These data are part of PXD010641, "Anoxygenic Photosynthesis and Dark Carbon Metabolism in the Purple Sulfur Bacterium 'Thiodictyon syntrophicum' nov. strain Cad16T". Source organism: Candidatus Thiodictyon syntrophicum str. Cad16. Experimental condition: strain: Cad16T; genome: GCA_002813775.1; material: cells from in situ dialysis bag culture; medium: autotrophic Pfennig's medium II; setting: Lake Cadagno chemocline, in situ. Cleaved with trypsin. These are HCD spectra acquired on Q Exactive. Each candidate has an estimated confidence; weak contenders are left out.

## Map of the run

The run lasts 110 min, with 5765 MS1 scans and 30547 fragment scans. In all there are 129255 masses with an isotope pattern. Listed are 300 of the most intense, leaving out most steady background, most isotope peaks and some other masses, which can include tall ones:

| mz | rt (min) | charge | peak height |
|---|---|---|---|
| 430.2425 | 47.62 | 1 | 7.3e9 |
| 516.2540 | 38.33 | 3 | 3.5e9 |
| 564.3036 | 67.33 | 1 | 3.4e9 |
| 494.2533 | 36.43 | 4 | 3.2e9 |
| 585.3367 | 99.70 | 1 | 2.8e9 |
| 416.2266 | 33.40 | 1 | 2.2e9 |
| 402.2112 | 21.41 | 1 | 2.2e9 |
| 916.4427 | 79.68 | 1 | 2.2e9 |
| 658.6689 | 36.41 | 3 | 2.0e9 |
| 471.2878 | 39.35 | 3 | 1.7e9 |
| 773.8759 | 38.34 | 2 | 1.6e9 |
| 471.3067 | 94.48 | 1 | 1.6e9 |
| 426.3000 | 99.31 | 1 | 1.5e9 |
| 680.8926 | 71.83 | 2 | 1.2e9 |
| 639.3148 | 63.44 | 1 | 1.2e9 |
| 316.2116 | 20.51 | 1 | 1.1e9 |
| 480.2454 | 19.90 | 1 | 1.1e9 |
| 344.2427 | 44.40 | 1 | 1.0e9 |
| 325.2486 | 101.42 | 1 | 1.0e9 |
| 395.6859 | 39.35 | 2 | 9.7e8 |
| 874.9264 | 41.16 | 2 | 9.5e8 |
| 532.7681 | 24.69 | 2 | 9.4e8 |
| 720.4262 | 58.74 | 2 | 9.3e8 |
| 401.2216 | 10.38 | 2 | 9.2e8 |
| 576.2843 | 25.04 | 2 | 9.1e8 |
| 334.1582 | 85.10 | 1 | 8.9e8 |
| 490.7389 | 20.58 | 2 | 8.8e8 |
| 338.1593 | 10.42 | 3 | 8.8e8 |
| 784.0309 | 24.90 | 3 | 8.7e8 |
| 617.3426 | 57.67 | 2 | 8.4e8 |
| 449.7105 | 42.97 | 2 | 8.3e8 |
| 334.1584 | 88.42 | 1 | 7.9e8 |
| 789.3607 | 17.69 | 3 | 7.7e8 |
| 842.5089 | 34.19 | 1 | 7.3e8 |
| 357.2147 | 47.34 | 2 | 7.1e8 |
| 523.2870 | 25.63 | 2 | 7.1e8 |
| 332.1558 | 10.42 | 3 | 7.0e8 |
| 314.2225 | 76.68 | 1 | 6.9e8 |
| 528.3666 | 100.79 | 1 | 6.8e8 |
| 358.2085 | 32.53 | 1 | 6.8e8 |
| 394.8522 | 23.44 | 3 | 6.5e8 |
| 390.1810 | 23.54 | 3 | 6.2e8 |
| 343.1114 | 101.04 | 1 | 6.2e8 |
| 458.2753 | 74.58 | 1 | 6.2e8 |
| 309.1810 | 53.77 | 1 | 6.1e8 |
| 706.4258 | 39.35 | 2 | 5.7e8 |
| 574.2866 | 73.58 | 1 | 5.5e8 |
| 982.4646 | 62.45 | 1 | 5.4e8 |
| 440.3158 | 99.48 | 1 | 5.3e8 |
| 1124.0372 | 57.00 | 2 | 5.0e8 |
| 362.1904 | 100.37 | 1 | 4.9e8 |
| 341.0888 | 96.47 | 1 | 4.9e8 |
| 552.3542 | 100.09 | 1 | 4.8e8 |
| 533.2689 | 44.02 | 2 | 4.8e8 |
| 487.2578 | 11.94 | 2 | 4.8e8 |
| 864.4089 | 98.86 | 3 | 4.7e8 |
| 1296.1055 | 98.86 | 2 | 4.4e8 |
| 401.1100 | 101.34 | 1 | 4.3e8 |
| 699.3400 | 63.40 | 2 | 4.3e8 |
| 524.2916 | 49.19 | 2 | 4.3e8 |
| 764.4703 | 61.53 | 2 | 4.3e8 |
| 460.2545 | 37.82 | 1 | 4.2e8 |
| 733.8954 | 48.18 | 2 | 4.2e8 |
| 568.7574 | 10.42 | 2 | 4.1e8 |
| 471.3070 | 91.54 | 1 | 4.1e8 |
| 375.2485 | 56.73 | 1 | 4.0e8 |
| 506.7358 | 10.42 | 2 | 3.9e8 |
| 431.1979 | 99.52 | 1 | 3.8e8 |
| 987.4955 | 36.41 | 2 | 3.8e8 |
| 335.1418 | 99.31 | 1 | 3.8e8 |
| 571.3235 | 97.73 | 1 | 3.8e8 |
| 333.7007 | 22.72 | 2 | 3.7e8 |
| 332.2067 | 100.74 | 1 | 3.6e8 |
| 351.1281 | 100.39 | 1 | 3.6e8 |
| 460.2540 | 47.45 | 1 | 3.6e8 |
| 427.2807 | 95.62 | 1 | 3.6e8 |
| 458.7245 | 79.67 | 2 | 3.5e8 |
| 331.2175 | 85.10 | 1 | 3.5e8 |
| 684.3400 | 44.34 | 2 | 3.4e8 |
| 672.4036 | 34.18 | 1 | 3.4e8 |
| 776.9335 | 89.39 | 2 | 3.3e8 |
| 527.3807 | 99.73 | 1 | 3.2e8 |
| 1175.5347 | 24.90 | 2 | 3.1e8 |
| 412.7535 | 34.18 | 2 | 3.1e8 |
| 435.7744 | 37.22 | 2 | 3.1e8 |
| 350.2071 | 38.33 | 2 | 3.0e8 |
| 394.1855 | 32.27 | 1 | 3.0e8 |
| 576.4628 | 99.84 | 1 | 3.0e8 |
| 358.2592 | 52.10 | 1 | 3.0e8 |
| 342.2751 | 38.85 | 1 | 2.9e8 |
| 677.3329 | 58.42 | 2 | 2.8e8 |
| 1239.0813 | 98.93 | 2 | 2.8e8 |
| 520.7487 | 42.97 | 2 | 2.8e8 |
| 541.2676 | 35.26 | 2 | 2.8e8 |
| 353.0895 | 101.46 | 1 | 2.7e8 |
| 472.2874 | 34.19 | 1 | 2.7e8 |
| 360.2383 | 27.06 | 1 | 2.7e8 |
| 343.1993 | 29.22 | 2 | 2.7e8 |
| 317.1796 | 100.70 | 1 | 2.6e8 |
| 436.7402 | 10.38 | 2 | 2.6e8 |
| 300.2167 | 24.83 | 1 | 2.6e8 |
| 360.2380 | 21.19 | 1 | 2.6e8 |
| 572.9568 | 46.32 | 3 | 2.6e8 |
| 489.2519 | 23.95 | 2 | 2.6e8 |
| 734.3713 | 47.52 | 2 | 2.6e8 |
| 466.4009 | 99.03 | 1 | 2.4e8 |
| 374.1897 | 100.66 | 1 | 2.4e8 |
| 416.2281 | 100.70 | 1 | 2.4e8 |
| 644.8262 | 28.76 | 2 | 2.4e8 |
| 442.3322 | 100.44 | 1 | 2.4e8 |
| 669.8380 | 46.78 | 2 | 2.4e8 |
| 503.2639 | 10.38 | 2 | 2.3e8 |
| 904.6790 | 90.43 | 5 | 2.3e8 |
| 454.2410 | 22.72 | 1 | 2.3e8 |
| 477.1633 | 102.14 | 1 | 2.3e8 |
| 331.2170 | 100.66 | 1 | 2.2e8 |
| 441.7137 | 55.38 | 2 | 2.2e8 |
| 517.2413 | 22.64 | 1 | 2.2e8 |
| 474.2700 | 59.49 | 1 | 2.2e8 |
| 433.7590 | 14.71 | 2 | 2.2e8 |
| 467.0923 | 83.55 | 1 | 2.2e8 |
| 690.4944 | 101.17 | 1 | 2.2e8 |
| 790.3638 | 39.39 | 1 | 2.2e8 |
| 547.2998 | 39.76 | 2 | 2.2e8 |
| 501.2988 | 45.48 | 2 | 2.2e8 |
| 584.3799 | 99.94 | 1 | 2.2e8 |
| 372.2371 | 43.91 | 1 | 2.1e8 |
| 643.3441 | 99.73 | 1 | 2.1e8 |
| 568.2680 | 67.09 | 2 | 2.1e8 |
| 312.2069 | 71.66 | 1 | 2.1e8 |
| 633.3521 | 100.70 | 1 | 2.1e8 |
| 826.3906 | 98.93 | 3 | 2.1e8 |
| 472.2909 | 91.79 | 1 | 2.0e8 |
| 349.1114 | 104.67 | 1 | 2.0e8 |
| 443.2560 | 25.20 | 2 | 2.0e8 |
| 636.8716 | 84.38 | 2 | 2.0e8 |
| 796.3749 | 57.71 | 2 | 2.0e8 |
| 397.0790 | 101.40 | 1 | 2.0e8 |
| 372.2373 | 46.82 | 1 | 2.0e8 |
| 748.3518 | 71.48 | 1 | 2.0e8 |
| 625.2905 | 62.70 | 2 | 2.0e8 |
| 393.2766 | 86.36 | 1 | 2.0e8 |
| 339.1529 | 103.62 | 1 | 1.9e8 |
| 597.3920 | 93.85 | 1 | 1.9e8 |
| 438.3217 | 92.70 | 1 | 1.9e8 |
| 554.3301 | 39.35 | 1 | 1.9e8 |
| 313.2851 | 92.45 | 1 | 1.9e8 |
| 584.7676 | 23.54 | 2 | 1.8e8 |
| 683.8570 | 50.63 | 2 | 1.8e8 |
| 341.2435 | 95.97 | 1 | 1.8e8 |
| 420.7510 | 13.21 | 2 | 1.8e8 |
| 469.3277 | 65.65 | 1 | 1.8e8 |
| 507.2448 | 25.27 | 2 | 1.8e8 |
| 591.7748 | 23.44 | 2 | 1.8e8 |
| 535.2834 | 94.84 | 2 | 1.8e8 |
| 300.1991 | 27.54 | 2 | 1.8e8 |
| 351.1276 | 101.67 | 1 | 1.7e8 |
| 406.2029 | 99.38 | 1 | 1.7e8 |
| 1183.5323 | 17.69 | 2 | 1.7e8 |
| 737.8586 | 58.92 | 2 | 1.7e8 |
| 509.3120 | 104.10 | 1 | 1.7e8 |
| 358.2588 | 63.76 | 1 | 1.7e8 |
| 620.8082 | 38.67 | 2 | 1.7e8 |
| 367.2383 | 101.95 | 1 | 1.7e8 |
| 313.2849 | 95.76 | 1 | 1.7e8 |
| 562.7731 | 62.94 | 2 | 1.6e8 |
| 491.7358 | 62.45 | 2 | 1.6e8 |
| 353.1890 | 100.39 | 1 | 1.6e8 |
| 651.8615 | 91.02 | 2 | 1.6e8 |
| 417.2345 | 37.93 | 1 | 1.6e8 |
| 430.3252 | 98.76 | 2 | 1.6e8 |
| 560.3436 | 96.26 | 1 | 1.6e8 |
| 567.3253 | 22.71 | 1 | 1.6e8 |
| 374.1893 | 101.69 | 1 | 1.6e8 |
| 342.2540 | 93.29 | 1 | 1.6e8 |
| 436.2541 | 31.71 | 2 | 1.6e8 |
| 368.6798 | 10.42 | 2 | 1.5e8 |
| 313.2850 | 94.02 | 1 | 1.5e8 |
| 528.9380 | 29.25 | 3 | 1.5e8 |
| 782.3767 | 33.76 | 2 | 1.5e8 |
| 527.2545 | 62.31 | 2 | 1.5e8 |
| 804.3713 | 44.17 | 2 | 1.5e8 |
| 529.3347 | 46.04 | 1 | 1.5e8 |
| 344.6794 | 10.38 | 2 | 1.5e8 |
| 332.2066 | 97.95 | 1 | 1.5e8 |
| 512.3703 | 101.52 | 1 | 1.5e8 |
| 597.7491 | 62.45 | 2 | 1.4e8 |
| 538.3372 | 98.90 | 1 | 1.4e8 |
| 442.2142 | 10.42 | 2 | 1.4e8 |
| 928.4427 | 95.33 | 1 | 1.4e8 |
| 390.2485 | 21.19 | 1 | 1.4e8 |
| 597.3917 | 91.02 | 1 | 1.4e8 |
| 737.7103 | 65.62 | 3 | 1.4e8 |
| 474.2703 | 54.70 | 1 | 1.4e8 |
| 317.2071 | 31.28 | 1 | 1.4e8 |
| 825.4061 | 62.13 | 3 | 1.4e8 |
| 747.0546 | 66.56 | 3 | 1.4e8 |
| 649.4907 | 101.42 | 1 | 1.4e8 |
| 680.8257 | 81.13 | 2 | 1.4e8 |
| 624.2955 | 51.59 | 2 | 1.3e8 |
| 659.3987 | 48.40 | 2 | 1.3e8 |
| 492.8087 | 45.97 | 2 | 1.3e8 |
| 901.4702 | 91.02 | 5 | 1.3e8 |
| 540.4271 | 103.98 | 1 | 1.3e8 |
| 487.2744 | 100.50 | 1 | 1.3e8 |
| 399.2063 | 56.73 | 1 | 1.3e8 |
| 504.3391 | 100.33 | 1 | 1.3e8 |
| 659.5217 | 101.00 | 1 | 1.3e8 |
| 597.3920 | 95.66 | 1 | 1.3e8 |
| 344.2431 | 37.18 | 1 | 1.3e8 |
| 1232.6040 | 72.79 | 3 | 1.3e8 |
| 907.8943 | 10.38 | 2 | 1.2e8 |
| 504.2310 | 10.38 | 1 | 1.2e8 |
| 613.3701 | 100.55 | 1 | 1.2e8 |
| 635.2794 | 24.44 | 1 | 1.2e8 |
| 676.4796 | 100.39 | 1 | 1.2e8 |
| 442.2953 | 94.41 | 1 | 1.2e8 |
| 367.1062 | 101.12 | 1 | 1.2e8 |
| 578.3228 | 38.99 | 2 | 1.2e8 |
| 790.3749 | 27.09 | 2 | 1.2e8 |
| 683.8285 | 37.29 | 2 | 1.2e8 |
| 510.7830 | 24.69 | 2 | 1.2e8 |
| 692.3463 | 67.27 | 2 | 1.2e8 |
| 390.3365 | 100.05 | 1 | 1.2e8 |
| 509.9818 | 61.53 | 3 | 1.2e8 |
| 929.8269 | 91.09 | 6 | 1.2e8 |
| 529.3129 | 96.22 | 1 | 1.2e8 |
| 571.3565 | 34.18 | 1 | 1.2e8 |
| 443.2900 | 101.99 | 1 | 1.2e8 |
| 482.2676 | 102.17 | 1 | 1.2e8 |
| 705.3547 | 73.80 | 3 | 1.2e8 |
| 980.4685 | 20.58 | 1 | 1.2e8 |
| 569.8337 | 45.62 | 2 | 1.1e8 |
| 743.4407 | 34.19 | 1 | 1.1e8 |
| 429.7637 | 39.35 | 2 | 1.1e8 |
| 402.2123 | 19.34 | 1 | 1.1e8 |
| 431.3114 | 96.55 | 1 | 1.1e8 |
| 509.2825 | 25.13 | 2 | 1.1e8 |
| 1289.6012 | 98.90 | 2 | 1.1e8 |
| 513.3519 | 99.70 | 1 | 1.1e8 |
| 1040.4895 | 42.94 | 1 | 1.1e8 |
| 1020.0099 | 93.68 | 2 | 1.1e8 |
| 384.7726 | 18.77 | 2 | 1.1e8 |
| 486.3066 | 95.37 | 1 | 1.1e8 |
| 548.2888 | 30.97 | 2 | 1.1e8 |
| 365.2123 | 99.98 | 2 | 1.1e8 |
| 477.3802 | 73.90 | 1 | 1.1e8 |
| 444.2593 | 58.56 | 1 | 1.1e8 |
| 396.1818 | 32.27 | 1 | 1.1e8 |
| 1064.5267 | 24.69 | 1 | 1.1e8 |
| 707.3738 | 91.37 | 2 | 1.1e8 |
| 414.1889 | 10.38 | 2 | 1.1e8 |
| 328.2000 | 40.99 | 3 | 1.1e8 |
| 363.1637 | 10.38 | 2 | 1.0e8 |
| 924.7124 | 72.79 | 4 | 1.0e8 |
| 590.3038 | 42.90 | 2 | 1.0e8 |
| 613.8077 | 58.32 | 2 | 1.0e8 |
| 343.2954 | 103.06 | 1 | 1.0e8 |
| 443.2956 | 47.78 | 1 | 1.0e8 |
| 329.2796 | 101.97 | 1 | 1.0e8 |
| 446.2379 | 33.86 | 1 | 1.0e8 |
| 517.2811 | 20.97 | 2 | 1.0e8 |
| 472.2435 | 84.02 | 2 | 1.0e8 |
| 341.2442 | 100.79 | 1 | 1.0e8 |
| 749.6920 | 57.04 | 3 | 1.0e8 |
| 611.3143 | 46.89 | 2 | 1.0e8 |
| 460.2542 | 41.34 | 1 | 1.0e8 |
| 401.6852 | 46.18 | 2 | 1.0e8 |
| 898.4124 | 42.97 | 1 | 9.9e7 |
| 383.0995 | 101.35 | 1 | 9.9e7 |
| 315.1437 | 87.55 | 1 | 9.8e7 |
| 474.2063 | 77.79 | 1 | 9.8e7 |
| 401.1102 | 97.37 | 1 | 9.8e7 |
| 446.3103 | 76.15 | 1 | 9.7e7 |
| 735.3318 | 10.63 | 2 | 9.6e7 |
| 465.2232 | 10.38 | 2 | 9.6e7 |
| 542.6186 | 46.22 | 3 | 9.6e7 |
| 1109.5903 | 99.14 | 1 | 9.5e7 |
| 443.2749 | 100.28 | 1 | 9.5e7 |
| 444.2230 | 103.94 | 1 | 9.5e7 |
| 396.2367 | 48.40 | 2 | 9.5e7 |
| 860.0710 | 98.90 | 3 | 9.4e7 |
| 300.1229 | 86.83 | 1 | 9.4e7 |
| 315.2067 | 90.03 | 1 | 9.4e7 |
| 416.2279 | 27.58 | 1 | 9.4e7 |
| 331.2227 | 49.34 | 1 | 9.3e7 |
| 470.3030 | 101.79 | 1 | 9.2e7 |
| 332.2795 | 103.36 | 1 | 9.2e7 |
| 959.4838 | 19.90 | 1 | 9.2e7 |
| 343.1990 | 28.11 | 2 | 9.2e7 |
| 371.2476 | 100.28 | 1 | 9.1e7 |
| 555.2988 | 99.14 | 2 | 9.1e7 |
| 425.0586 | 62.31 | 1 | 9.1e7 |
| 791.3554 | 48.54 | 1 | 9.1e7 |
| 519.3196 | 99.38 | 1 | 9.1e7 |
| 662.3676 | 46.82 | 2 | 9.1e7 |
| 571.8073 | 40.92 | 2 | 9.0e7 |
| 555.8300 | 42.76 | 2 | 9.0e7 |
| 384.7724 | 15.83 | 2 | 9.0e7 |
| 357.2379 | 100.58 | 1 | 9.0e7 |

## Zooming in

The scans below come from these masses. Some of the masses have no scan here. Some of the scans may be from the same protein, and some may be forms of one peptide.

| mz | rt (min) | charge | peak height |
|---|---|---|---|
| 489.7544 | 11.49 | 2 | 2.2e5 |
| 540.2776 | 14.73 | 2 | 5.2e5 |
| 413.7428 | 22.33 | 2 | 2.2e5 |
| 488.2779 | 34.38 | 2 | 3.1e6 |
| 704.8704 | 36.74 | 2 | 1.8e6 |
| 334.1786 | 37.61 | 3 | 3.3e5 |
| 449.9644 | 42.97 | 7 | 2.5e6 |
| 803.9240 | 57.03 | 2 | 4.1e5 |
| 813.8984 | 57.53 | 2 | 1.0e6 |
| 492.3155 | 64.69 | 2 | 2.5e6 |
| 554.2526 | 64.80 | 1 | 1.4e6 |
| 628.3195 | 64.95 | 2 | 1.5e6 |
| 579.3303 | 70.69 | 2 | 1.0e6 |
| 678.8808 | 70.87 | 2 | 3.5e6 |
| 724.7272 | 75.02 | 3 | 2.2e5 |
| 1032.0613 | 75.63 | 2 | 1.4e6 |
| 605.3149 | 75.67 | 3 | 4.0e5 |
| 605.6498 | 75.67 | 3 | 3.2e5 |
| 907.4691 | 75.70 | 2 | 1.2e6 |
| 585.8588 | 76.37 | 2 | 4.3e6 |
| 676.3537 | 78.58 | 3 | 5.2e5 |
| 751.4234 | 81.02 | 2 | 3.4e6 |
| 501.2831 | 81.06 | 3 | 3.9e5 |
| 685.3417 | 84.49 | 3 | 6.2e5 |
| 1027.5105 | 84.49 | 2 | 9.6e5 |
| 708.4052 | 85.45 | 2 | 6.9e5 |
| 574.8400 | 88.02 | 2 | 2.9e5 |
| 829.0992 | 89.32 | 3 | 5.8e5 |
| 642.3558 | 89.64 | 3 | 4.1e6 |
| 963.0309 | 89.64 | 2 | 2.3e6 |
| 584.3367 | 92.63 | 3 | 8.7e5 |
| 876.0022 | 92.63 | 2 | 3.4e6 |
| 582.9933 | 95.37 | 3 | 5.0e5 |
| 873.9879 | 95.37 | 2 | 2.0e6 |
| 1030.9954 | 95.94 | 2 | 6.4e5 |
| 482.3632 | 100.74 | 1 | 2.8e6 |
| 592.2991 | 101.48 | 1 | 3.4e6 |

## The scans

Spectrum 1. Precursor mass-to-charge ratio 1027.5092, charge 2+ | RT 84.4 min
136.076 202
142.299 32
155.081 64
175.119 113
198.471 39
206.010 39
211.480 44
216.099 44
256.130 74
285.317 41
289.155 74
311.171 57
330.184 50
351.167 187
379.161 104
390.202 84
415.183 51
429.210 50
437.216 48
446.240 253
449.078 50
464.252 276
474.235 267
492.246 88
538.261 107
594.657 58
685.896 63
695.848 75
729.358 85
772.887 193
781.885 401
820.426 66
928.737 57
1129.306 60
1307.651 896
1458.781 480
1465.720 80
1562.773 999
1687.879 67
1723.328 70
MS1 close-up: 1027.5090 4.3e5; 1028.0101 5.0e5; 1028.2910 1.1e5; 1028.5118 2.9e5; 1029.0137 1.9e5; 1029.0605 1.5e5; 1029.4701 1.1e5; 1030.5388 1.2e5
Ranking:
1. LGTGYPGTPSTEILETFDR | probable, 90%
Assignments: immonium Y (136.08), PG internal (155.08), y1 (175.12), GTG internal (216.10), PGT internal (256.13), b4-H2O (311.17), GTGY internal (379.16), PSTE internal (415.18), y3 (437.22), a5 (464.25), b5-H2O (474.24), b5 (492.25), y4 (538.26), y12-H2O^2+ (695.85), b8-H2O (729.36), y14-H2O^2+ (772.89), y14^2+ (781.89), y11 (1307.65), y13 (1465.72), y14 (1562.77)

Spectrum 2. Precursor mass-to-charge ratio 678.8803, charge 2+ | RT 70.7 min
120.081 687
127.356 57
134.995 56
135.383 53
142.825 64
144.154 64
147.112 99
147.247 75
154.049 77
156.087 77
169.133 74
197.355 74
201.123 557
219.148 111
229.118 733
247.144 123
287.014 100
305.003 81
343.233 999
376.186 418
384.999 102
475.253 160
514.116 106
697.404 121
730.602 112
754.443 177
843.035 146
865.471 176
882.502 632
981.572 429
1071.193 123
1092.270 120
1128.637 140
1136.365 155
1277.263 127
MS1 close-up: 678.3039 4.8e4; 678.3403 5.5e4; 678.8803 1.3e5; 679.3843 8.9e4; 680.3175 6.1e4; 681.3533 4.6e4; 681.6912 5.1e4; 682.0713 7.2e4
Ranking:
1. DLFVQSNPIPVK | confident, 99%
Assignments: immonium F (120.08), y1 (147.11), a2 (201.12), FV-CO internal (219.15), b2 (229.12), FV internal (247.14), y3 (343.23), b3 (376.19), b4 (475.25), y7 (754.44), y8-NH3 (865.47), y8 (882.50), y9 (981.57), y10 (1128.64)

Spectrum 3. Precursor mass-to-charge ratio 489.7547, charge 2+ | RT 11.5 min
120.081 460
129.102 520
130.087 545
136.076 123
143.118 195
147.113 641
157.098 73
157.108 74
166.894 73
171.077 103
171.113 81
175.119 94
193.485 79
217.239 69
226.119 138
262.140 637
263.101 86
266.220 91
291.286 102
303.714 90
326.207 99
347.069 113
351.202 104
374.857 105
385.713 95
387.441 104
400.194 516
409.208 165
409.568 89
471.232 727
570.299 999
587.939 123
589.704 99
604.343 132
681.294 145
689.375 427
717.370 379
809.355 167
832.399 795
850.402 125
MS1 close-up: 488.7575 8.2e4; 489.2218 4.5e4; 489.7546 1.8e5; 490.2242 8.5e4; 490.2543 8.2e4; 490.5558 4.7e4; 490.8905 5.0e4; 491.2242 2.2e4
Ranking:
1. RQDAVFDK | confident, 99%
Assignments: immonium F (120.08), y1-H2O (129.10), y1-NH3 (130.09), AV-CO internal (143.12), y1 (147.11), AV internal (171.11), y2 (262.14), FD internal (263.10), b3 (400.19), y3 (409.21), b4 (471.23), b5 (570.30), a6 (689.38), b6 (717.37), b7 (832.40)

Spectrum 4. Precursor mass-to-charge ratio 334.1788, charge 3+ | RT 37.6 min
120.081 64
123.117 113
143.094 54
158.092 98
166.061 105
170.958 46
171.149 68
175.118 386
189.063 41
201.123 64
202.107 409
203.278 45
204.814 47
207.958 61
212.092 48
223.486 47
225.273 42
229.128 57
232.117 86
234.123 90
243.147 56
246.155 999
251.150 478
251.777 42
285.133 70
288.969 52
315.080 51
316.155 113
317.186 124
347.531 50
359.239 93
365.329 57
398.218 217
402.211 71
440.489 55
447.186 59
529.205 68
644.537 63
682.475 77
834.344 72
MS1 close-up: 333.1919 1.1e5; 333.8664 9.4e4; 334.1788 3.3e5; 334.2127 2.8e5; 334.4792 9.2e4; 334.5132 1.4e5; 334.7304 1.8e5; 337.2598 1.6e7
Ranking:
1. IHFEDLAR | confident, 99%
Assignments: immonium F (120.08), y1-NH3 (158.09), y1 (175.12), y2-NH3 (229.13), y2 (246.16), b2 (251.15), HF internal (285.13), y3 (359.24), b3 (398.22), HFED internal (529.21)

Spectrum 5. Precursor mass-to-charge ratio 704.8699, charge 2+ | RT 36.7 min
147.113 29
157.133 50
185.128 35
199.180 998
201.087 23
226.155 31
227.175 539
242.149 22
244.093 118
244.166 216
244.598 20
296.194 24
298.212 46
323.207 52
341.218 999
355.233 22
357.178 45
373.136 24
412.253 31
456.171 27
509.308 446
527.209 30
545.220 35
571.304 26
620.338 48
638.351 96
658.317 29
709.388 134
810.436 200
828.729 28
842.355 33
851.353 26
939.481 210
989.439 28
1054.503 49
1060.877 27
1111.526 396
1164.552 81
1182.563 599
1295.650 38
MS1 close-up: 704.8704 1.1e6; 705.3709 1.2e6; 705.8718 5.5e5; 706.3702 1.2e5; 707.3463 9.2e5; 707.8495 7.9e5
Ranking:
1. ILAGDETAEPAPPK | confident, 99%
Assignments: y1 (147.11), LA-CO internal (157.13), LA internal (185.13), a2 (199.18), AE internal (201.09), y2-H2O (226.16), b2 (227.18), LAG internal (242.15), AGD internal (244.09), y2 (244.17), b3 (298.21), y3-H2O (323.21), y3 (341.22), b4 (355.23), LAGD internal (357.18), AGDE internal (373.14), y4 (412.25), y5 (509.31), y6-H2O (620.34), y6 (638.35), y7 (709.39), y8 (810.44), y9 (939.48), y10 (1054.50), y11 (1111.53), y12-H2O (1164.55), y12 (1182.56), y13 (1295.65)

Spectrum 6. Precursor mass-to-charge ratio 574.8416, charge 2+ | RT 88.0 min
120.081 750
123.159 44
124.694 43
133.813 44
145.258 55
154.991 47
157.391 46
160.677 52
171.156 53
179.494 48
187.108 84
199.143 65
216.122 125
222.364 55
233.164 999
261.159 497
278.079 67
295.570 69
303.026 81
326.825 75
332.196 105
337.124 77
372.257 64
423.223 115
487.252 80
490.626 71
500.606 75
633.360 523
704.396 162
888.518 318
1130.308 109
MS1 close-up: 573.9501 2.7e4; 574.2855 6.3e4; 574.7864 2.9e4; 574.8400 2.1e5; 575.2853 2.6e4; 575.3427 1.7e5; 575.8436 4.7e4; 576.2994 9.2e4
Ranking:
1. FLALAPLFEK | confident, 99%
Assignments: immonium F (120.08), a2 (233.16), b2 (261.16), b3 (332.20), y3 (423.22), PLFE internal (487.25), y5 (633.36), y6 (704.40), y8 (888.52)

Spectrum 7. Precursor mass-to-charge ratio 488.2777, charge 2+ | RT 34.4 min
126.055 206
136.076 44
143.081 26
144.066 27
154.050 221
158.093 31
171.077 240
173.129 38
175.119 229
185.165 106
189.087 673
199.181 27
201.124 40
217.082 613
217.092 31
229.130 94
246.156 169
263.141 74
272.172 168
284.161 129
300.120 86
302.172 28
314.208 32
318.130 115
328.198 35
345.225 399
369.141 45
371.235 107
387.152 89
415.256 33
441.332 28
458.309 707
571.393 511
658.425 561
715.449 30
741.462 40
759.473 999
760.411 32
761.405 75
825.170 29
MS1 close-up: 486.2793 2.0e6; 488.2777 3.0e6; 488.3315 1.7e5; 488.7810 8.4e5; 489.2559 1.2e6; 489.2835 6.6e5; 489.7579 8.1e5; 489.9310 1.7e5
Ranking:
1. SETSLIVAR | confident, 99%
Assignments: y1-NH3 (158.09), SL-CO internal (173.13), y1 (175.12), a2 (189.09), SL internal (201.12), b2 (217.08), y2-NH3 (229.13), y2 (246.16), TSL-H2O internal (284.16), b3-H2O (300.12), TSL internal (302.17), SLI internal (314.21), b3 (318.13), y3-NH3 (328.20), y3 (345.23), y7-H2O^2+ (371.24), b4-H2O (387.15), TSLI internal (415.26), y4 (458.31), y5 (571.39), y6 (658.43), y7-H2O (741.46), y7 (759.47)

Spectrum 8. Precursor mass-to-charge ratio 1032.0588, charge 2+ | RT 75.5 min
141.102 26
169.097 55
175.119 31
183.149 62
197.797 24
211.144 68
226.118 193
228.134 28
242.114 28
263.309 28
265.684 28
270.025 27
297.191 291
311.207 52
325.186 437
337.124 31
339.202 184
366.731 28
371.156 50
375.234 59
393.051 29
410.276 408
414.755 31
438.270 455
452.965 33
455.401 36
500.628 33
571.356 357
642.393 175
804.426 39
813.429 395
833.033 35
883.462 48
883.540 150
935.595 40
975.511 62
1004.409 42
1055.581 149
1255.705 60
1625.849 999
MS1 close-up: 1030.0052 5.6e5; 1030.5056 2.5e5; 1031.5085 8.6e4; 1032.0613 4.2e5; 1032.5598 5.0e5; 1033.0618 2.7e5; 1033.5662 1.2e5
Ranking:
1. IPAGVPGSESLGDQIAPVSIR | confident, 99%
Assignments: PA-CO internal (141.10), PA internal (169.10), y1 (175.12), a2 (183.15), b2 (211.14), PAG internal (226.12), AGV internal (228.13), PGS internal (242.11), a4 (311.21), PAGV internal (325.19), b4 (339.20), PGSE internal (371.16), y3 (375.23), a5 (410.28), b5 (438.27), y5 (571.36), y6 (642.39), y16-H2O^2+ (804.43), y16^2+ (813.43), y8 (883.54), y20^2+ (975.51), y10 (1055.58), y12 (1255.71), y16 (1625.85)

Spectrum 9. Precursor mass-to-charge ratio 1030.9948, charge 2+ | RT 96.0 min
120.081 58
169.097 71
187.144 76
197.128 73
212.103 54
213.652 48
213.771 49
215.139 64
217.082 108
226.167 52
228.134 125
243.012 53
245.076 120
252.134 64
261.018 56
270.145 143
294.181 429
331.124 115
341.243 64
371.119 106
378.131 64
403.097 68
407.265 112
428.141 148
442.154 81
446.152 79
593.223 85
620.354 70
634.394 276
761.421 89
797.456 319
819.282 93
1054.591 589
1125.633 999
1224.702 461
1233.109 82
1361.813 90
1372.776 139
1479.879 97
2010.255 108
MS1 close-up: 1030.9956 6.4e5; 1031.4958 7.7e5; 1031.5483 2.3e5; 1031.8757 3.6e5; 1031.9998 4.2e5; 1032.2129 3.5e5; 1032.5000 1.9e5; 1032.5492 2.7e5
Ranking:
1. DESGADDFVAGSLYGGLIFK | probable, 90%
Assignments: immonium F (120.08), a2 (217.08), VAG internal (228.13), b2 (245.08), y2 (294.18), SGAD internal (331.12), b4-H2O (371.12), DDF internal (378.13), y3 (407.27), b5-H2O (442.15), y6 (634.39), y7 (797.46), b8-H2O (819.28), y10 (1054.59), y11 (1125.63), y12 (1224.70)

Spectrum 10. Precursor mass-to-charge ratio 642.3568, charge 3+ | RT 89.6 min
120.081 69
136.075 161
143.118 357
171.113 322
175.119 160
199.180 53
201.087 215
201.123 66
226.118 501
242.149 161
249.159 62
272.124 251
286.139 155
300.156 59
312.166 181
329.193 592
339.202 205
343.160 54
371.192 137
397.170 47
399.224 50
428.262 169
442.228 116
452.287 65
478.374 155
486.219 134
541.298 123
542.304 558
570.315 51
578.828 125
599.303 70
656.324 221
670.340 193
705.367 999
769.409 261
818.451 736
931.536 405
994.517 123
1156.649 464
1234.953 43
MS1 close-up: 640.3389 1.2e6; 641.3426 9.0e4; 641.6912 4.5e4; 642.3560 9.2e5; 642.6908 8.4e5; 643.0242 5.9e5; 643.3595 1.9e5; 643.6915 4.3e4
Ranking:
1. AVAEAVDIPQILYNVPGR | confident, 99%
Assignments: immonium Y (136.08), a2 (143.12), b2 (171.11), y1 (175.12), AE internal (201.09), PQ internal (226.12), b3 (242.15), AEA internal (272.12), AVD internal (286.14), VAE internal (300.16), y3-NH3 (312.17), y3 (329.19), IPQ internal (339.20), b4 (371.19), AVDI internal (399.22), y4 (428.26), b5 (442.23), IPQI internal (452.29), b6 (541.30), y5 (542.30), y10-NH3^2+ (570.32), y10^2+ (578.83), b7 (656.32), y6 (705.37), b8 (769.41), y7 (818.45), y8 (931.54), b10 (994.52), y10 (1156.65)

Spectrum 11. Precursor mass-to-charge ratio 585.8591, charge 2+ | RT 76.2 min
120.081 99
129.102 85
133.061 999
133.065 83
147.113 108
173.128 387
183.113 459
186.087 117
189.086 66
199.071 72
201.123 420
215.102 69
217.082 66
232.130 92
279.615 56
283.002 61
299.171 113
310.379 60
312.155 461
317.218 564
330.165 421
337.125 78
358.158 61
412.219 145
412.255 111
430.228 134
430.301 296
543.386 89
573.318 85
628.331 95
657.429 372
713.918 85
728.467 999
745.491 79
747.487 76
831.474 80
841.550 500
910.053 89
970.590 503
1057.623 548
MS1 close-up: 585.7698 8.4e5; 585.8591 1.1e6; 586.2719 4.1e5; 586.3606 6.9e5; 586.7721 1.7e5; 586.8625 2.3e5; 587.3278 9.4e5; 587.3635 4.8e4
Ranking:
1. LSEIANIIGLK | confident, 99%
Assignments: y1-H2O (129.10), y1 (147.11), a2 (173.13), b2-H2O (183.11), AN internal (186.09), SE-CO internal (189.09), SE-H2O internal (199.07), b2 (201.12), SE internal (217.08), IAN internal (299.17), b3-H2O (312.16), y3 (317.22), b3 (330.17), IANI internal (412.26), y4 (430.30), y5 (543.39), b6 (628.33), y6 (657.43), y7 (728.47), y8 (841.55), y9 (970.59), y10 (1057.62)

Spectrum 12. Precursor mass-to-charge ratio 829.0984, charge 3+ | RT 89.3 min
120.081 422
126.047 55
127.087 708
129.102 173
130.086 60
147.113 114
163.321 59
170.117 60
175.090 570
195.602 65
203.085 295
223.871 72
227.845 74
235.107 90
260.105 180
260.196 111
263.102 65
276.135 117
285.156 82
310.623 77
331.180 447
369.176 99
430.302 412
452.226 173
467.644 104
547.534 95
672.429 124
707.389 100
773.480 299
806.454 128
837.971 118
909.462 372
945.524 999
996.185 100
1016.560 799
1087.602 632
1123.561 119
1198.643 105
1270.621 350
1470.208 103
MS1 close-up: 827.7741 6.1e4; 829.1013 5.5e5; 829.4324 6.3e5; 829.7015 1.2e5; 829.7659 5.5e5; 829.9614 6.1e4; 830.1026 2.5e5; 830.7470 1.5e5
Ranking:
1. AMGVTNVHVVDFQAADGTLEGLLK | confident, 99%
Assignments: immonium F (120.08), y1-H2O (129.10), y1-NH3 (130.09), y1 (147.11), a2 (175.09), b2 (203.09), DF-CO internal (235.11), b3 (260.11), y2 (260.20), DF internal (263.10), FQ internal (276.14), y4 (430.30), TNVH internal (452.23), y6 (672.43), y7 (773.48), b9 (909.46), y9 (945.52), y10 (1016.56), y11 (1087.60), b11 (1123.56), y12-NH3 (1198.64), b12 (1270.62)

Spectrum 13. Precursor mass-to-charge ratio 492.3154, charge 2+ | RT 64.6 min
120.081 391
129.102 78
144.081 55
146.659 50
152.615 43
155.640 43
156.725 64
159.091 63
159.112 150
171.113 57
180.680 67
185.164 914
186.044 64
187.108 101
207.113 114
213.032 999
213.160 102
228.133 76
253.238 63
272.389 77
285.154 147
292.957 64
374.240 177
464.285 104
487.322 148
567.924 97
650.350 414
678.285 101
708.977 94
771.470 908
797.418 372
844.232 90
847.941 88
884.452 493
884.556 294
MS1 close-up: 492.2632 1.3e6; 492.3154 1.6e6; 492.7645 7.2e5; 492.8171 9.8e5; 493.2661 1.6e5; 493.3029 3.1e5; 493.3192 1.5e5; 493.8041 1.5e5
Ranking:
1. VLGNLLNLK | likely, 75%
2. another sequence or form | unlikely, 25%
Assignments: y1-H2O (129.10), a2 (185.16), b2 (213.16), LGN internal (285.15), y3 (374.24), y4 (487.32), y7 (771.47), y8 (884.56)

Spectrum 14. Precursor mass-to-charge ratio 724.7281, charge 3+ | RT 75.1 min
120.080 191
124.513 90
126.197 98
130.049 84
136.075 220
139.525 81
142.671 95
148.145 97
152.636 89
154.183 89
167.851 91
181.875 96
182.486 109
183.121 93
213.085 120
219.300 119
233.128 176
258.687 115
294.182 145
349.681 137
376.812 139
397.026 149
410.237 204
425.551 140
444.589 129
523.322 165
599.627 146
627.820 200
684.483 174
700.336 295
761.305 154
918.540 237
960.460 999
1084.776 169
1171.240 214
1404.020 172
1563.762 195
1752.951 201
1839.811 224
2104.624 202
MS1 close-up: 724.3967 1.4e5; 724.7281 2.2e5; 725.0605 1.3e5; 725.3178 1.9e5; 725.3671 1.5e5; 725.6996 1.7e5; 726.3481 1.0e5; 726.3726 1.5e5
Ranking:
1. LPQALPVQAPPVPYPGGGEQR via the M+1 peak | probable, 90%
Assignments: immonium Y (136.08), PPV internal (294.18), b4 (410.24), b5 (523.32), y7 (700.34), b9 (918.54), y9 (960.46)

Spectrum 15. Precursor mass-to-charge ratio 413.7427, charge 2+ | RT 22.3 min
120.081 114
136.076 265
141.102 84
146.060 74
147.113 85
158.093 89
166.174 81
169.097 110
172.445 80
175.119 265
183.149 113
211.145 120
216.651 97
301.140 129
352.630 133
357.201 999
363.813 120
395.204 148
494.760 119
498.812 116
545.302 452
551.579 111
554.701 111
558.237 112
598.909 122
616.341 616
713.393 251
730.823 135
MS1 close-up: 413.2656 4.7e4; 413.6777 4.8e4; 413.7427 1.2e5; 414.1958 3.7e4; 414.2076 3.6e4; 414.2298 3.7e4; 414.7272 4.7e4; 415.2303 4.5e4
Ranking:
1. LPAEQIR | likely, 75%
2. another sequence or form | unlikely, 25%
Assignments: PA-CO internal (141.10), y1-NH3 (158.09), PA internal (169.10), y1 (175.12), a2 (183.15), b2 (211.15), y6^2+ (357.20), y4 (545.30), y5 (616.34), y6 (713.39)

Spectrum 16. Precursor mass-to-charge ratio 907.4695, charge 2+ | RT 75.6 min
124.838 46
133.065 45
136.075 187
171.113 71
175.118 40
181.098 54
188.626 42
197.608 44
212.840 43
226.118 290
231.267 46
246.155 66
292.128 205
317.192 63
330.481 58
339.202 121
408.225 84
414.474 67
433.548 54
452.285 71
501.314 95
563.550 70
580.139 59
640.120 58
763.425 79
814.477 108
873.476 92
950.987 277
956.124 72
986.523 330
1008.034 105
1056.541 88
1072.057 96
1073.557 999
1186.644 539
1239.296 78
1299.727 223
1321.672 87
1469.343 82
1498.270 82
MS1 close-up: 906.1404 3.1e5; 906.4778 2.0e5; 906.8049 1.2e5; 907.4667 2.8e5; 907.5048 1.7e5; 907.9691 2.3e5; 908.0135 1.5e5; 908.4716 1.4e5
Ranking:
1. SDSPQLLSGDEAIALAAR | confident, 99%
Assignments: y1 (175.12), PQ internal (226.12), y2 (246.16), y3 (317.19), PQL internal (339.20), PQLL internal (452.29), y5 (501.31), y8 (814.48), y10 (986.52), y11 (1073.56), y12 (1186.64), y13 (1299.73)

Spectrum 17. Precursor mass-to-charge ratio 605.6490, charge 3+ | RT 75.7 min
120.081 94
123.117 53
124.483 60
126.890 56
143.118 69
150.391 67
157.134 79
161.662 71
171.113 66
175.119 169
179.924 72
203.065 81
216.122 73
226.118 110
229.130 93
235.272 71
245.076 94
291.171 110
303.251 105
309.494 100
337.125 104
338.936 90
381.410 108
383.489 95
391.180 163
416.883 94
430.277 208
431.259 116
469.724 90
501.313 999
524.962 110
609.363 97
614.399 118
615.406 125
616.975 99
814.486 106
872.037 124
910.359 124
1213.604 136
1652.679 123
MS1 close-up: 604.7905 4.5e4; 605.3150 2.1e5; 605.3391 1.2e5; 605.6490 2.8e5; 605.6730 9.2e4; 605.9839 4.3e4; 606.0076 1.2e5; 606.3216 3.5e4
Ranking:
1. SDSPQLLSGDEAIALAAR via the M+1 peak | probable, 90%
Assignments: y1 (175.12), b2 (203.07), y2-NH3 (229.13), y4 (430.28), y5 (501.31), y6 (614.40), y6 13C (615.41), y8 (814.49)

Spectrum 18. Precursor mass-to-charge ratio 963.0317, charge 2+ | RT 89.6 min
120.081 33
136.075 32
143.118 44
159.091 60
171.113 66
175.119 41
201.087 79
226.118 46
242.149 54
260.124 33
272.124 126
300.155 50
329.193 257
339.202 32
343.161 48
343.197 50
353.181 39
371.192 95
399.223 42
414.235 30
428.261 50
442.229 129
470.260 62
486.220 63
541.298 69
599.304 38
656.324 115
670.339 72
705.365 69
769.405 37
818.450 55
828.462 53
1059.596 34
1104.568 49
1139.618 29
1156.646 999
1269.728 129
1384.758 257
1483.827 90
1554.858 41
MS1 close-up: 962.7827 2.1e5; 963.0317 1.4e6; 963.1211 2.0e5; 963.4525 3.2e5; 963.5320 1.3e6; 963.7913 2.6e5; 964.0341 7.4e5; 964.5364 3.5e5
Same neutral mass as scan 10, in a different charge state and at about the same time. The peaks in common include scan 10's b7, b8, y1, y3, y4, y6, y7 and y10.
Ranking:
1. AVAEAVDIPQILYNVPGR | confident, 99%
Assignments: immonium Y (136.08), a2 (143.12), b2 (171.11), y1 (175.12), AE internal (201.09), PQ internal (226.12), b3 (242.15), AEA internal (272.12), VAE internal (300.16), y3 (329.19), IPQ internal (339.20), a4 (343.20), b4-H2O (353.18), b4 (371.19), AVDI internal (399.22), a5 (414.24), y4 (428.26), b5 (442.23), b6 (541.30), b7 (656.32), y6 (705.37), b8 (769.41), y7 (818.45), y9 (1059.60), y10-NH3 (1139.62), y10 (1156.65), y11 (1269.73), y12 (1384.76), y13 (1483.83), y14 (1554.86)

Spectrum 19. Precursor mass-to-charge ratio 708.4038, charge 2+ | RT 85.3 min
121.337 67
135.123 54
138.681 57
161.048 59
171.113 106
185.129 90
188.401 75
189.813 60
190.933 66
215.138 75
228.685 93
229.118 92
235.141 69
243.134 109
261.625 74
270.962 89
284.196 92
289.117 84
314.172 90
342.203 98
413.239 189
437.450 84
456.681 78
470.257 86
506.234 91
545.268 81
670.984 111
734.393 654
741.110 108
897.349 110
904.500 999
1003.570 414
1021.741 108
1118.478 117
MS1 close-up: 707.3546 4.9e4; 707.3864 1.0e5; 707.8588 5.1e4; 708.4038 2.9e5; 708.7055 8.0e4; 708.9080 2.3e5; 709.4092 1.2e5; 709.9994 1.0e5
Ranking:
1. VALEVGLGAVFGGAR | probable, 90%
Assignments: b2 (171.11), AL internal (185.13), LE-CO internal (215.14), EV internal (229.12), LE internal (243.13), b3 (284.20), ALE internal (314.17), LEV internal (342.20), b4 (413.24), y8 (734.39), y10 (904.50), y11 (1003.57)

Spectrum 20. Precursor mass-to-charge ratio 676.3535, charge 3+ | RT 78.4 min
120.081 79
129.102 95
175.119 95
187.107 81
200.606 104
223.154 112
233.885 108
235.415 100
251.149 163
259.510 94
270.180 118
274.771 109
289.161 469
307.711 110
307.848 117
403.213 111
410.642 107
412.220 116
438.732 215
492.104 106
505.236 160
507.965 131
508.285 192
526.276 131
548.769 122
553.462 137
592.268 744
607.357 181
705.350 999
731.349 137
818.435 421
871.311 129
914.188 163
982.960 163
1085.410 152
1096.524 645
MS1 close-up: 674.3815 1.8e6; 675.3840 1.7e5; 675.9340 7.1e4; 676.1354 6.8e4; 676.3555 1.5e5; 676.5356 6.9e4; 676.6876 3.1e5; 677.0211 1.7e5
Ranking:
1. HLASVVESASDILLSTDNR | confident, 99%
Assignments: y1 (175.12), SV internal (187.11), a2 (223.15), b2 (251.15), y2 (289.16), b8-H2O^2+ (403.21), b8^2+ (412.22), b9-H2O^2+ (438.73), y4 (505.24), b5 (508.29), b11^2+ (548.77), y5 (592.27), b6 (607.36), y6 (705.35), y7 (818.44), b11 (1096.52)

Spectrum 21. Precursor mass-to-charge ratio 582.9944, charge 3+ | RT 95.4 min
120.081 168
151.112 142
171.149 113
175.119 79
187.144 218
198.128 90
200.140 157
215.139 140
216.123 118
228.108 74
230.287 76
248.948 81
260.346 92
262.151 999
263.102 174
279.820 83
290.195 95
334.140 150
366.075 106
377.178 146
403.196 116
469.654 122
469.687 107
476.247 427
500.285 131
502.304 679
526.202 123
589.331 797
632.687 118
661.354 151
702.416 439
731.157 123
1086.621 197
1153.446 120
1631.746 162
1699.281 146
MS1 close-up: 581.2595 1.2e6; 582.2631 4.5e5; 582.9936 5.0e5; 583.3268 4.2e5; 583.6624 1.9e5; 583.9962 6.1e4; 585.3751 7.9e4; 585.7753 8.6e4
Ranking:
1. TLFDAIPSSILLVDSR | confident, 99%
Assignments: immonium F (120.08), y1 (175.12), a2 (187.14), b2 (215.14), y2 (262.15), FD internal (263.10), FDA internal (334.14), y3 (377.18), y4 (476.25), y5 (589.33), b6 (661.35), y6 (702.42), y10 (1086.62)

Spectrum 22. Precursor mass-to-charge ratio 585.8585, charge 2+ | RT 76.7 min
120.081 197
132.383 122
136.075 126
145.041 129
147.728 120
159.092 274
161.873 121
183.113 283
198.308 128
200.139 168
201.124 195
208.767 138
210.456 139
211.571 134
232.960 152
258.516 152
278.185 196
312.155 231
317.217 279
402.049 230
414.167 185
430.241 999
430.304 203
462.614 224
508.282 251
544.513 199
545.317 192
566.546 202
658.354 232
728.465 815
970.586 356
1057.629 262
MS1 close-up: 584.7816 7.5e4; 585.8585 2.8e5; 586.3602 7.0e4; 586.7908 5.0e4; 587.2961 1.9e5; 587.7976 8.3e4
The same precursor as scan 11. The peaks in common include that scan's b2, y3, y4, y7, y9 and y10.
Ranking:
1. LSEIANIIGLK | confident, 99%
Assignments: b2-H2O (183.11), b2 (201.12), b3-H2O (312.16), y3 (317.22), y4 (430.30), y7 (728.47), y9 (970.59), y10 (1057.63)

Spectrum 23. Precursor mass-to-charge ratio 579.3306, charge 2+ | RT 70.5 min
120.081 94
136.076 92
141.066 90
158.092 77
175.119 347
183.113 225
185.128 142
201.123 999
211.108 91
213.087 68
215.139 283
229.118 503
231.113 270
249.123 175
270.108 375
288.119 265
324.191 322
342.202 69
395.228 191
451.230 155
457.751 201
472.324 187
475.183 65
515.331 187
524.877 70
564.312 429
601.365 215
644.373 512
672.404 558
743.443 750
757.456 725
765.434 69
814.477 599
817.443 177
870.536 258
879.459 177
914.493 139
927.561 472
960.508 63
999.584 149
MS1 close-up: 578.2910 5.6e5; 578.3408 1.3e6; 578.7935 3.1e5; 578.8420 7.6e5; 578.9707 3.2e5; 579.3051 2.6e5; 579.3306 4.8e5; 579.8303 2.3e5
Ranking:
1. ASEIIENLLR | confident, 99%
Assignments: b2-H2O (141.07), y1-NH3 (158.09), y1 (175.12), b3-H2O (270.11), b3 (288.12), y4 (515.33), y5 (644.37), y6 (757.46), y7 (870.54), y8 (999.58)
Likely co-fragmented peptide: EVLAAAELLAR (2+, m/z 578.34): b2 (229.12), b3 (342.20), y4 (472.32), y5 (601.37), y6 (672.40), y7 (743.44), y8 (814.48), y9 (927.56)

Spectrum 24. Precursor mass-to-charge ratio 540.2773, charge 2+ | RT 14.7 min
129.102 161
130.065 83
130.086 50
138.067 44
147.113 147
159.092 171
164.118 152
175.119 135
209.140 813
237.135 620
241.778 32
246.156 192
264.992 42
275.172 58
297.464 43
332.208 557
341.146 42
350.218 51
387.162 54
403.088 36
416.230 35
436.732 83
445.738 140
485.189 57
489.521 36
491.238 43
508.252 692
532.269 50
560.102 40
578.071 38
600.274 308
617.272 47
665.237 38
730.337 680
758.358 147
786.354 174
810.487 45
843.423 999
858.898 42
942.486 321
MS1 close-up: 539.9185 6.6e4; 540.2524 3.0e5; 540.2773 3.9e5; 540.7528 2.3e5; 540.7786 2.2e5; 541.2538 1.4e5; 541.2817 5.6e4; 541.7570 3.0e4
Ranking:
1. HVLPEEEAR | confident, 99%
Assignments: y1 (175.12), a2 (209.14), b2 (237.14), y2 (246.16), b3-H2O (332.21), b3 (350.22), PEEE internal (485.19), y6 (730.34), y7 (843.42), y8 (942.49)

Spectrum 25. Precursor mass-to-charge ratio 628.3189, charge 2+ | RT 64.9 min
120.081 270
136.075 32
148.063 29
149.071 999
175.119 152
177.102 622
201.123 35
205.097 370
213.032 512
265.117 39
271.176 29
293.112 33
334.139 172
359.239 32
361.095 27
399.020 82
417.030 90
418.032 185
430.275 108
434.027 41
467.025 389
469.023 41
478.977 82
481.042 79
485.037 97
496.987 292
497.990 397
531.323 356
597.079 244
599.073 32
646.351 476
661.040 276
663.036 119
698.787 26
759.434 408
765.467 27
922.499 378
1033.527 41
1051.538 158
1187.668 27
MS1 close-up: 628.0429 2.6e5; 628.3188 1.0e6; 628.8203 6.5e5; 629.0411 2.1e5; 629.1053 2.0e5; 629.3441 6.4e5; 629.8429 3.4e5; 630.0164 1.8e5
Ranking:
1. GFEYLDTAAIR | confident, 99%
Assignments: immonium F (120.08), immonium Y (136.08), y1 (175.12), a2 (177.10), b2 (205.10), EY-CO internal (265.12), y2-NH3 (271.18), EY internal (293.11), b3 (334.14), y3 (359.24), y4 (430.28), y5 (531.32), y6 (646.35), y7 (759.43), y8 (922.50), y9-H2O (1033.53), y9 (1051.54)

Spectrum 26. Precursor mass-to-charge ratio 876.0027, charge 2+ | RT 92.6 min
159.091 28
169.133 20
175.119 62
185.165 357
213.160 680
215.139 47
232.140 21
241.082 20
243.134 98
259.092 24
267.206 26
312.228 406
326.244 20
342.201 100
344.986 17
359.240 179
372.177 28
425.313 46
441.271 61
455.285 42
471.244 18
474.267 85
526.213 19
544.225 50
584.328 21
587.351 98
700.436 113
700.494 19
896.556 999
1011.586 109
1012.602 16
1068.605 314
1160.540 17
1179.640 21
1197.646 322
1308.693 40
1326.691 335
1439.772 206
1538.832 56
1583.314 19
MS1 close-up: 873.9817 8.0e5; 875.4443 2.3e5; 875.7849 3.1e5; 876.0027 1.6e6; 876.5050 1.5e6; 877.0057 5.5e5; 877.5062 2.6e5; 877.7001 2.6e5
Ranking:
1. LVVLEEGDPVLLDALR | confident, 99%
Assignments: y1 (175.12), a2 (185.17), b2 (213.16), LE-CO internal (215.14), EE-H2O internal (241.08), LE internal (243.13), EE internal (259.09), b3 (312.23), VLL internal (326.24), VLE internal (342.20), y3 (359.24), LEE internal (372.18), b4 (425.31), VVLE internal (441.27), VLEE internal (471.24), y4 (474.27), y5 (587.35), y6 (700.44), y8 (896.56), y9 (1011.59), y10 (1068.61), y11-H2O (1179.64), y11 (1197.65), y12 (1326.69), y13 (1439.77), y14 (1538.83)

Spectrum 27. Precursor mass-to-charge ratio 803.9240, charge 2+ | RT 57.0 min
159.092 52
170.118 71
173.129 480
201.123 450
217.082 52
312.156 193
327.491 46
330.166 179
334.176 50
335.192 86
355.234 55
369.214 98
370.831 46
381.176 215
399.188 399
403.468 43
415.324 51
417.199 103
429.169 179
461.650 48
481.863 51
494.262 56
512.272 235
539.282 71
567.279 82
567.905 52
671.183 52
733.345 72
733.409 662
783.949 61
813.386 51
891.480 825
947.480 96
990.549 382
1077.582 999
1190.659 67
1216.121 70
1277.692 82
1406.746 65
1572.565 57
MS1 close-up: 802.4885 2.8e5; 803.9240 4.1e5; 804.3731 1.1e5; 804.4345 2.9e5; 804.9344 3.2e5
Ranking:
1. SIESISVSAPSTLSTK | probable, 90%
Assignments: a2 (173.13), b2 (201.12), ES internal (217.08), b3-H2O (312.16), b3 (330.17), y3 (335.19), b4-H2O (399.19), b4 (417.20), b5-H2O (512.27), y7 (733.41), y9 (891.48), y10 (990.55), y11 (1077.58), y12 (1190.66), y13 (1277.69), y14 (1406.75)

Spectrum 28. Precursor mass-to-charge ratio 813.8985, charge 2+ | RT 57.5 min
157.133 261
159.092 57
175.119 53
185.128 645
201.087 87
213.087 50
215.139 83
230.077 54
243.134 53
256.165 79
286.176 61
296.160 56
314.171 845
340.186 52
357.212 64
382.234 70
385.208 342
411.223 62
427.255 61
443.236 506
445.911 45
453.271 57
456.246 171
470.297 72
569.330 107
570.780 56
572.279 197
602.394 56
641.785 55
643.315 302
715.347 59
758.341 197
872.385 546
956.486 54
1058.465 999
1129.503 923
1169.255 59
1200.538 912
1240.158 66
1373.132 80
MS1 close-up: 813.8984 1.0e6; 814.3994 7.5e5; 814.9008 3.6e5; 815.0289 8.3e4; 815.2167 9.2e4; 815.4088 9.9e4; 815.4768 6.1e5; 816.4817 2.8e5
Ranking:
1. LAEIAAWNDAEGPNR | confident, 99%
Assignments: a2 (157.13), immonium W (159.09), y1 (175.12), b2 (185.13), AE internal (201.09), EI-CO internal (215.14), ND internal (230.08), EI internal (243.13), IAA internal (256.17), a3 (286.18), b3-H2O (296.16), b3 (314.17), AEIA internal (385.21), b4 (427.26), y4 (443.24), b6 (569.33), y5 (572.28), y6 (643.32), y7 (758.34), y8 (872.39), y9 (1058.47), y10 (1129.50), y11 (1200.54)

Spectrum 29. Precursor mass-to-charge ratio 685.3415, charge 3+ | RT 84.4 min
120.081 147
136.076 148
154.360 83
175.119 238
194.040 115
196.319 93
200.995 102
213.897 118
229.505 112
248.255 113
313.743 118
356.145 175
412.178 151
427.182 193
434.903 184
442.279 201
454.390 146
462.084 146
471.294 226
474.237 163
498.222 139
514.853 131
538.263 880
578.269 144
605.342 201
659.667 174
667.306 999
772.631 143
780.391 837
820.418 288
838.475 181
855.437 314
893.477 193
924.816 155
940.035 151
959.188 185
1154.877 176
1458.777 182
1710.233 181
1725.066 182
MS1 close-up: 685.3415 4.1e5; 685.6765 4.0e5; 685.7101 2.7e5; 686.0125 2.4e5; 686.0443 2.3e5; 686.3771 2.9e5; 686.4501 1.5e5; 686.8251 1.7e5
Ranking:
1. LGTGYPGTPSTEILETFDR | probable, 90%
Assignments: immonium F (120.08), immonium Y (136.08), y1 (175.12), b5-H2O (474.24), y4 (538.26), y5 (667.31), y6 (780.39), y7 (893.48)

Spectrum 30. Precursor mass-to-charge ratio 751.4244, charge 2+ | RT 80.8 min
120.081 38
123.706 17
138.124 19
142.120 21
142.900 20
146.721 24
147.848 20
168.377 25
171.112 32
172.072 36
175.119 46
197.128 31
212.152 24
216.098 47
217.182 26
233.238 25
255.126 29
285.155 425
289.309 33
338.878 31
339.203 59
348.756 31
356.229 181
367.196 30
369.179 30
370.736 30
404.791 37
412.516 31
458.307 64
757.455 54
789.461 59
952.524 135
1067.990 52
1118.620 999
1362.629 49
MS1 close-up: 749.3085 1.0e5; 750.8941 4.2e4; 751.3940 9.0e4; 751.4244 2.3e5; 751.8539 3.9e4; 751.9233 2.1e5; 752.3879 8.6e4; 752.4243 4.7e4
Ranking:
1. IGNVPTYALDALVR | probable, 90%
Assignments: b2 (171.11), GN internal (172.07), y1 (175.12), VP internal (197.13), b3 (285.16), b4-NH3 (367.20), y4 (458.31), y7 (757.46), y10 (1118.62)

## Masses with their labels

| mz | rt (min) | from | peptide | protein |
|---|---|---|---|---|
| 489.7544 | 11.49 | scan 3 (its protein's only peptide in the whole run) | RQDAVFDK | Ferritin (A0A2K8UG87) (rests on one peptide) |
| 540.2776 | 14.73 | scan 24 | HVLPEEEAR | Indolepyruvate oxidoreductase subunit IorA (A0A2K8U6U6) |
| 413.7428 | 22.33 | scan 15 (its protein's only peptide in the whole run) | LPAEQIR (uncertain) | Amine oxidase (A0A2K8U548), if the peptide is right (rests on one peptide) |
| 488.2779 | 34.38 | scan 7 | SETSLIVAR | Indolepyruvate oxidoreductase subunit IorA (A0A2K8U6U6) |
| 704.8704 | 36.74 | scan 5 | ILAGDETAEPAPPK | Indolepyruvate oxidoreductase subunit IorA (A0A2K8U6U6) |
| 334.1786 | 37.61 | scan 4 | IHFEDLAR | Indolepyruvate oxidoreductase subunit IorA (A0A2K8U6U6) |
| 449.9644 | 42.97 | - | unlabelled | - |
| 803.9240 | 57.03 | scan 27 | SIESISVSAPSTLSTK | Uncharacterized protein (A0A2K8UCR3) |
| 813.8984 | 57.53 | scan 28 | LAEIAAWNDAEGPNR | Indolepyruvate oxidoreductase subunit IorA (A0A2K8U6U6) |
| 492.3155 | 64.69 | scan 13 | VLGNLLNLK (uncertain) | NADH-quinone oxidoreductase (A0A2K8UDW8), if the peptide is right |
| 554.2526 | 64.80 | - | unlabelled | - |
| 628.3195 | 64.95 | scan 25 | GFEYLDTAAIR | NADH-quinone oxidoreductase (A0A2K8UDW8) |
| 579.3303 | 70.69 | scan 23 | ASEIIENLLR | histidine kinase (A0A2K8U7K2) |
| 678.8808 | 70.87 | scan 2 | DLFVQSNPIPVK | dapA |
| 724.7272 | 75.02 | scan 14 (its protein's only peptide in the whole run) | LPQALPVQAPPVPYPGGGEQR via the M+1 peak | Amine oxidase (A0A2K8U548) (rests on one peptide) |
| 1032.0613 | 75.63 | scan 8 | IPAGVPGSESLGDQIAPVSIR | NADH-quinone oxidoreductase (A0A2K8UDW8) |
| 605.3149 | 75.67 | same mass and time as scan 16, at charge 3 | SDSPQLLSGDEAIALAAR | Indolepyruvate oxidoreductase subunit IorA (A0A2K8U6U6) |
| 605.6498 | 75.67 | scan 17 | SDSPQLLSGDEAIALAAR via the M+1 peak | Indolepyruvate oxidoreductase subunit IorA (A0A2K8U6U6) |
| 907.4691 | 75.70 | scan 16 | SDSPQLLSGDEAIALAAR | Indolepyruvate oxidoreductase subunit IorA (A0A2K8U6U6) |
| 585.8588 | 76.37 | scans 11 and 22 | LSEIANIIGLK | dapA |
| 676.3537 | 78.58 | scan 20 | HLASVVESASDILLSTDNR | histidine kinase (A0A2K8U7K2) |
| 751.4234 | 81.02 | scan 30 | IGNVPTYALDALVR | NADH-quinone oxidoreductase (A0A2K8UDW8) |
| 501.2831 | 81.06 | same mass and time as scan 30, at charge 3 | IGNVPTYALDALVR | NADH-quinone oxidoreductase (A0A2K8UDW8) |
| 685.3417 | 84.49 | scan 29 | LGTGYPGTPSTEILETFDR | Indolepyruvate oxidoreductase subunit IorA (A0A2K8U6U6) |
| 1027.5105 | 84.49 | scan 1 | LGTGYPGTPSTEILETFDR | Indolepyruvate oxidoreductase subunit IorA (A0A2K8U6U6) |
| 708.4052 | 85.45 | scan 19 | VALEVGLGAVFGGAR | Indolepyruvate oxidoreductase subunit IorA (A0A2K8U6U6) |
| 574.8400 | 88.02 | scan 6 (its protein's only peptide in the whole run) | FLALAPLFEK | ADP/GDP-polyphosphate phosphotransferase (A0A2K8UIN8) (rests on one peptide) |
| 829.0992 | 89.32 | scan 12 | AMGVTNVHVVDFQAADGTLEGLLK | Indolepyruvate oxidoreductase subunit IorA (A0A2K8U6U6) |
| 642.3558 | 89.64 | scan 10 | AVAEAVDIPQILYNVPGR | dapA |
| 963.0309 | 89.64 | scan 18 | AVAEAVDIPQILYNVPGR | dapA |
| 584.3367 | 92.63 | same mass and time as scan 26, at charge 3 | LVVLEEGDPVLLDALR | Indolepyruvate oxidoreductase subunit IorA (A0A2K8U6U6) |
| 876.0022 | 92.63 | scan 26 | LVVLEEGDPVLLDALR | Indolepyruvate oxidoreductase subunit IorA (A0A2K8U6U6) |
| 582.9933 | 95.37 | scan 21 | TLFDAIPSSILLVDSR | histidine kinase (A0A2K8U7K2) |
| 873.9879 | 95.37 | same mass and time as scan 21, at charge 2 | TLFDAIPSSILLVDSR | histidine kinase (A0A2K8U7K2) |
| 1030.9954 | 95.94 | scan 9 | DESGADDFVAGSLYGGLIFK | Uncharacterized protein (A0A2K8UCR3) |
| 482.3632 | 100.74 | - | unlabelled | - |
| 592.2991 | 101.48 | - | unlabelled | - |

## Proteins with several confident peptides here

- Scans 1, 4, 5, 7, 12, 16, 17, 19, 24, 26, 28 and 29: 10 peptides of Indolepyruvate oxidoreductase subunit IorA (THSYN_10225, A0A2K8U6U6, Candidatus Thiodictyon). These scans cover residues 2-19, 25-43, 56-70, 214-228, 281-296, 322-335, 397-405, 469-500 and 506-514 of its 545 residues.
- Scans 2, 10, 11, 18 and 22: 3 peptides of 4-hydroxy-tetrahydrodipicolinate synthase (dapA, A0A2K8UE41, Candidatus Thiodictyon). These scans cover residues 121-138, 151-161 and 242-253 of its 291 residues.
- Scans 8, 25 and 30: 3 peptides of NADH-quinone oxidoreductase (THSYN_24445, A0A2K8UDW8, Candidatus Thiodictyon). These scans cover residues 651-661, 695-708 and 768-788 of its 791 residues. Scan 13 may belong here too.
- Scans 9 and 27: 2 peptides of Uncharacterized protein (THSYN_22040, A0A2K8UCR3, Candidatus Thiodictyon). These scans cover residues 94-109 and 132-151 of its 167 residues.
- Scans 20, 21 and 23: 3 peptides of histidine kinase (THSYN_11835, A0A2K8U7K2, Candidatus Thiodictyon). These scans cover residues 27-42, 152-170 and 330-339 of its 496 residues.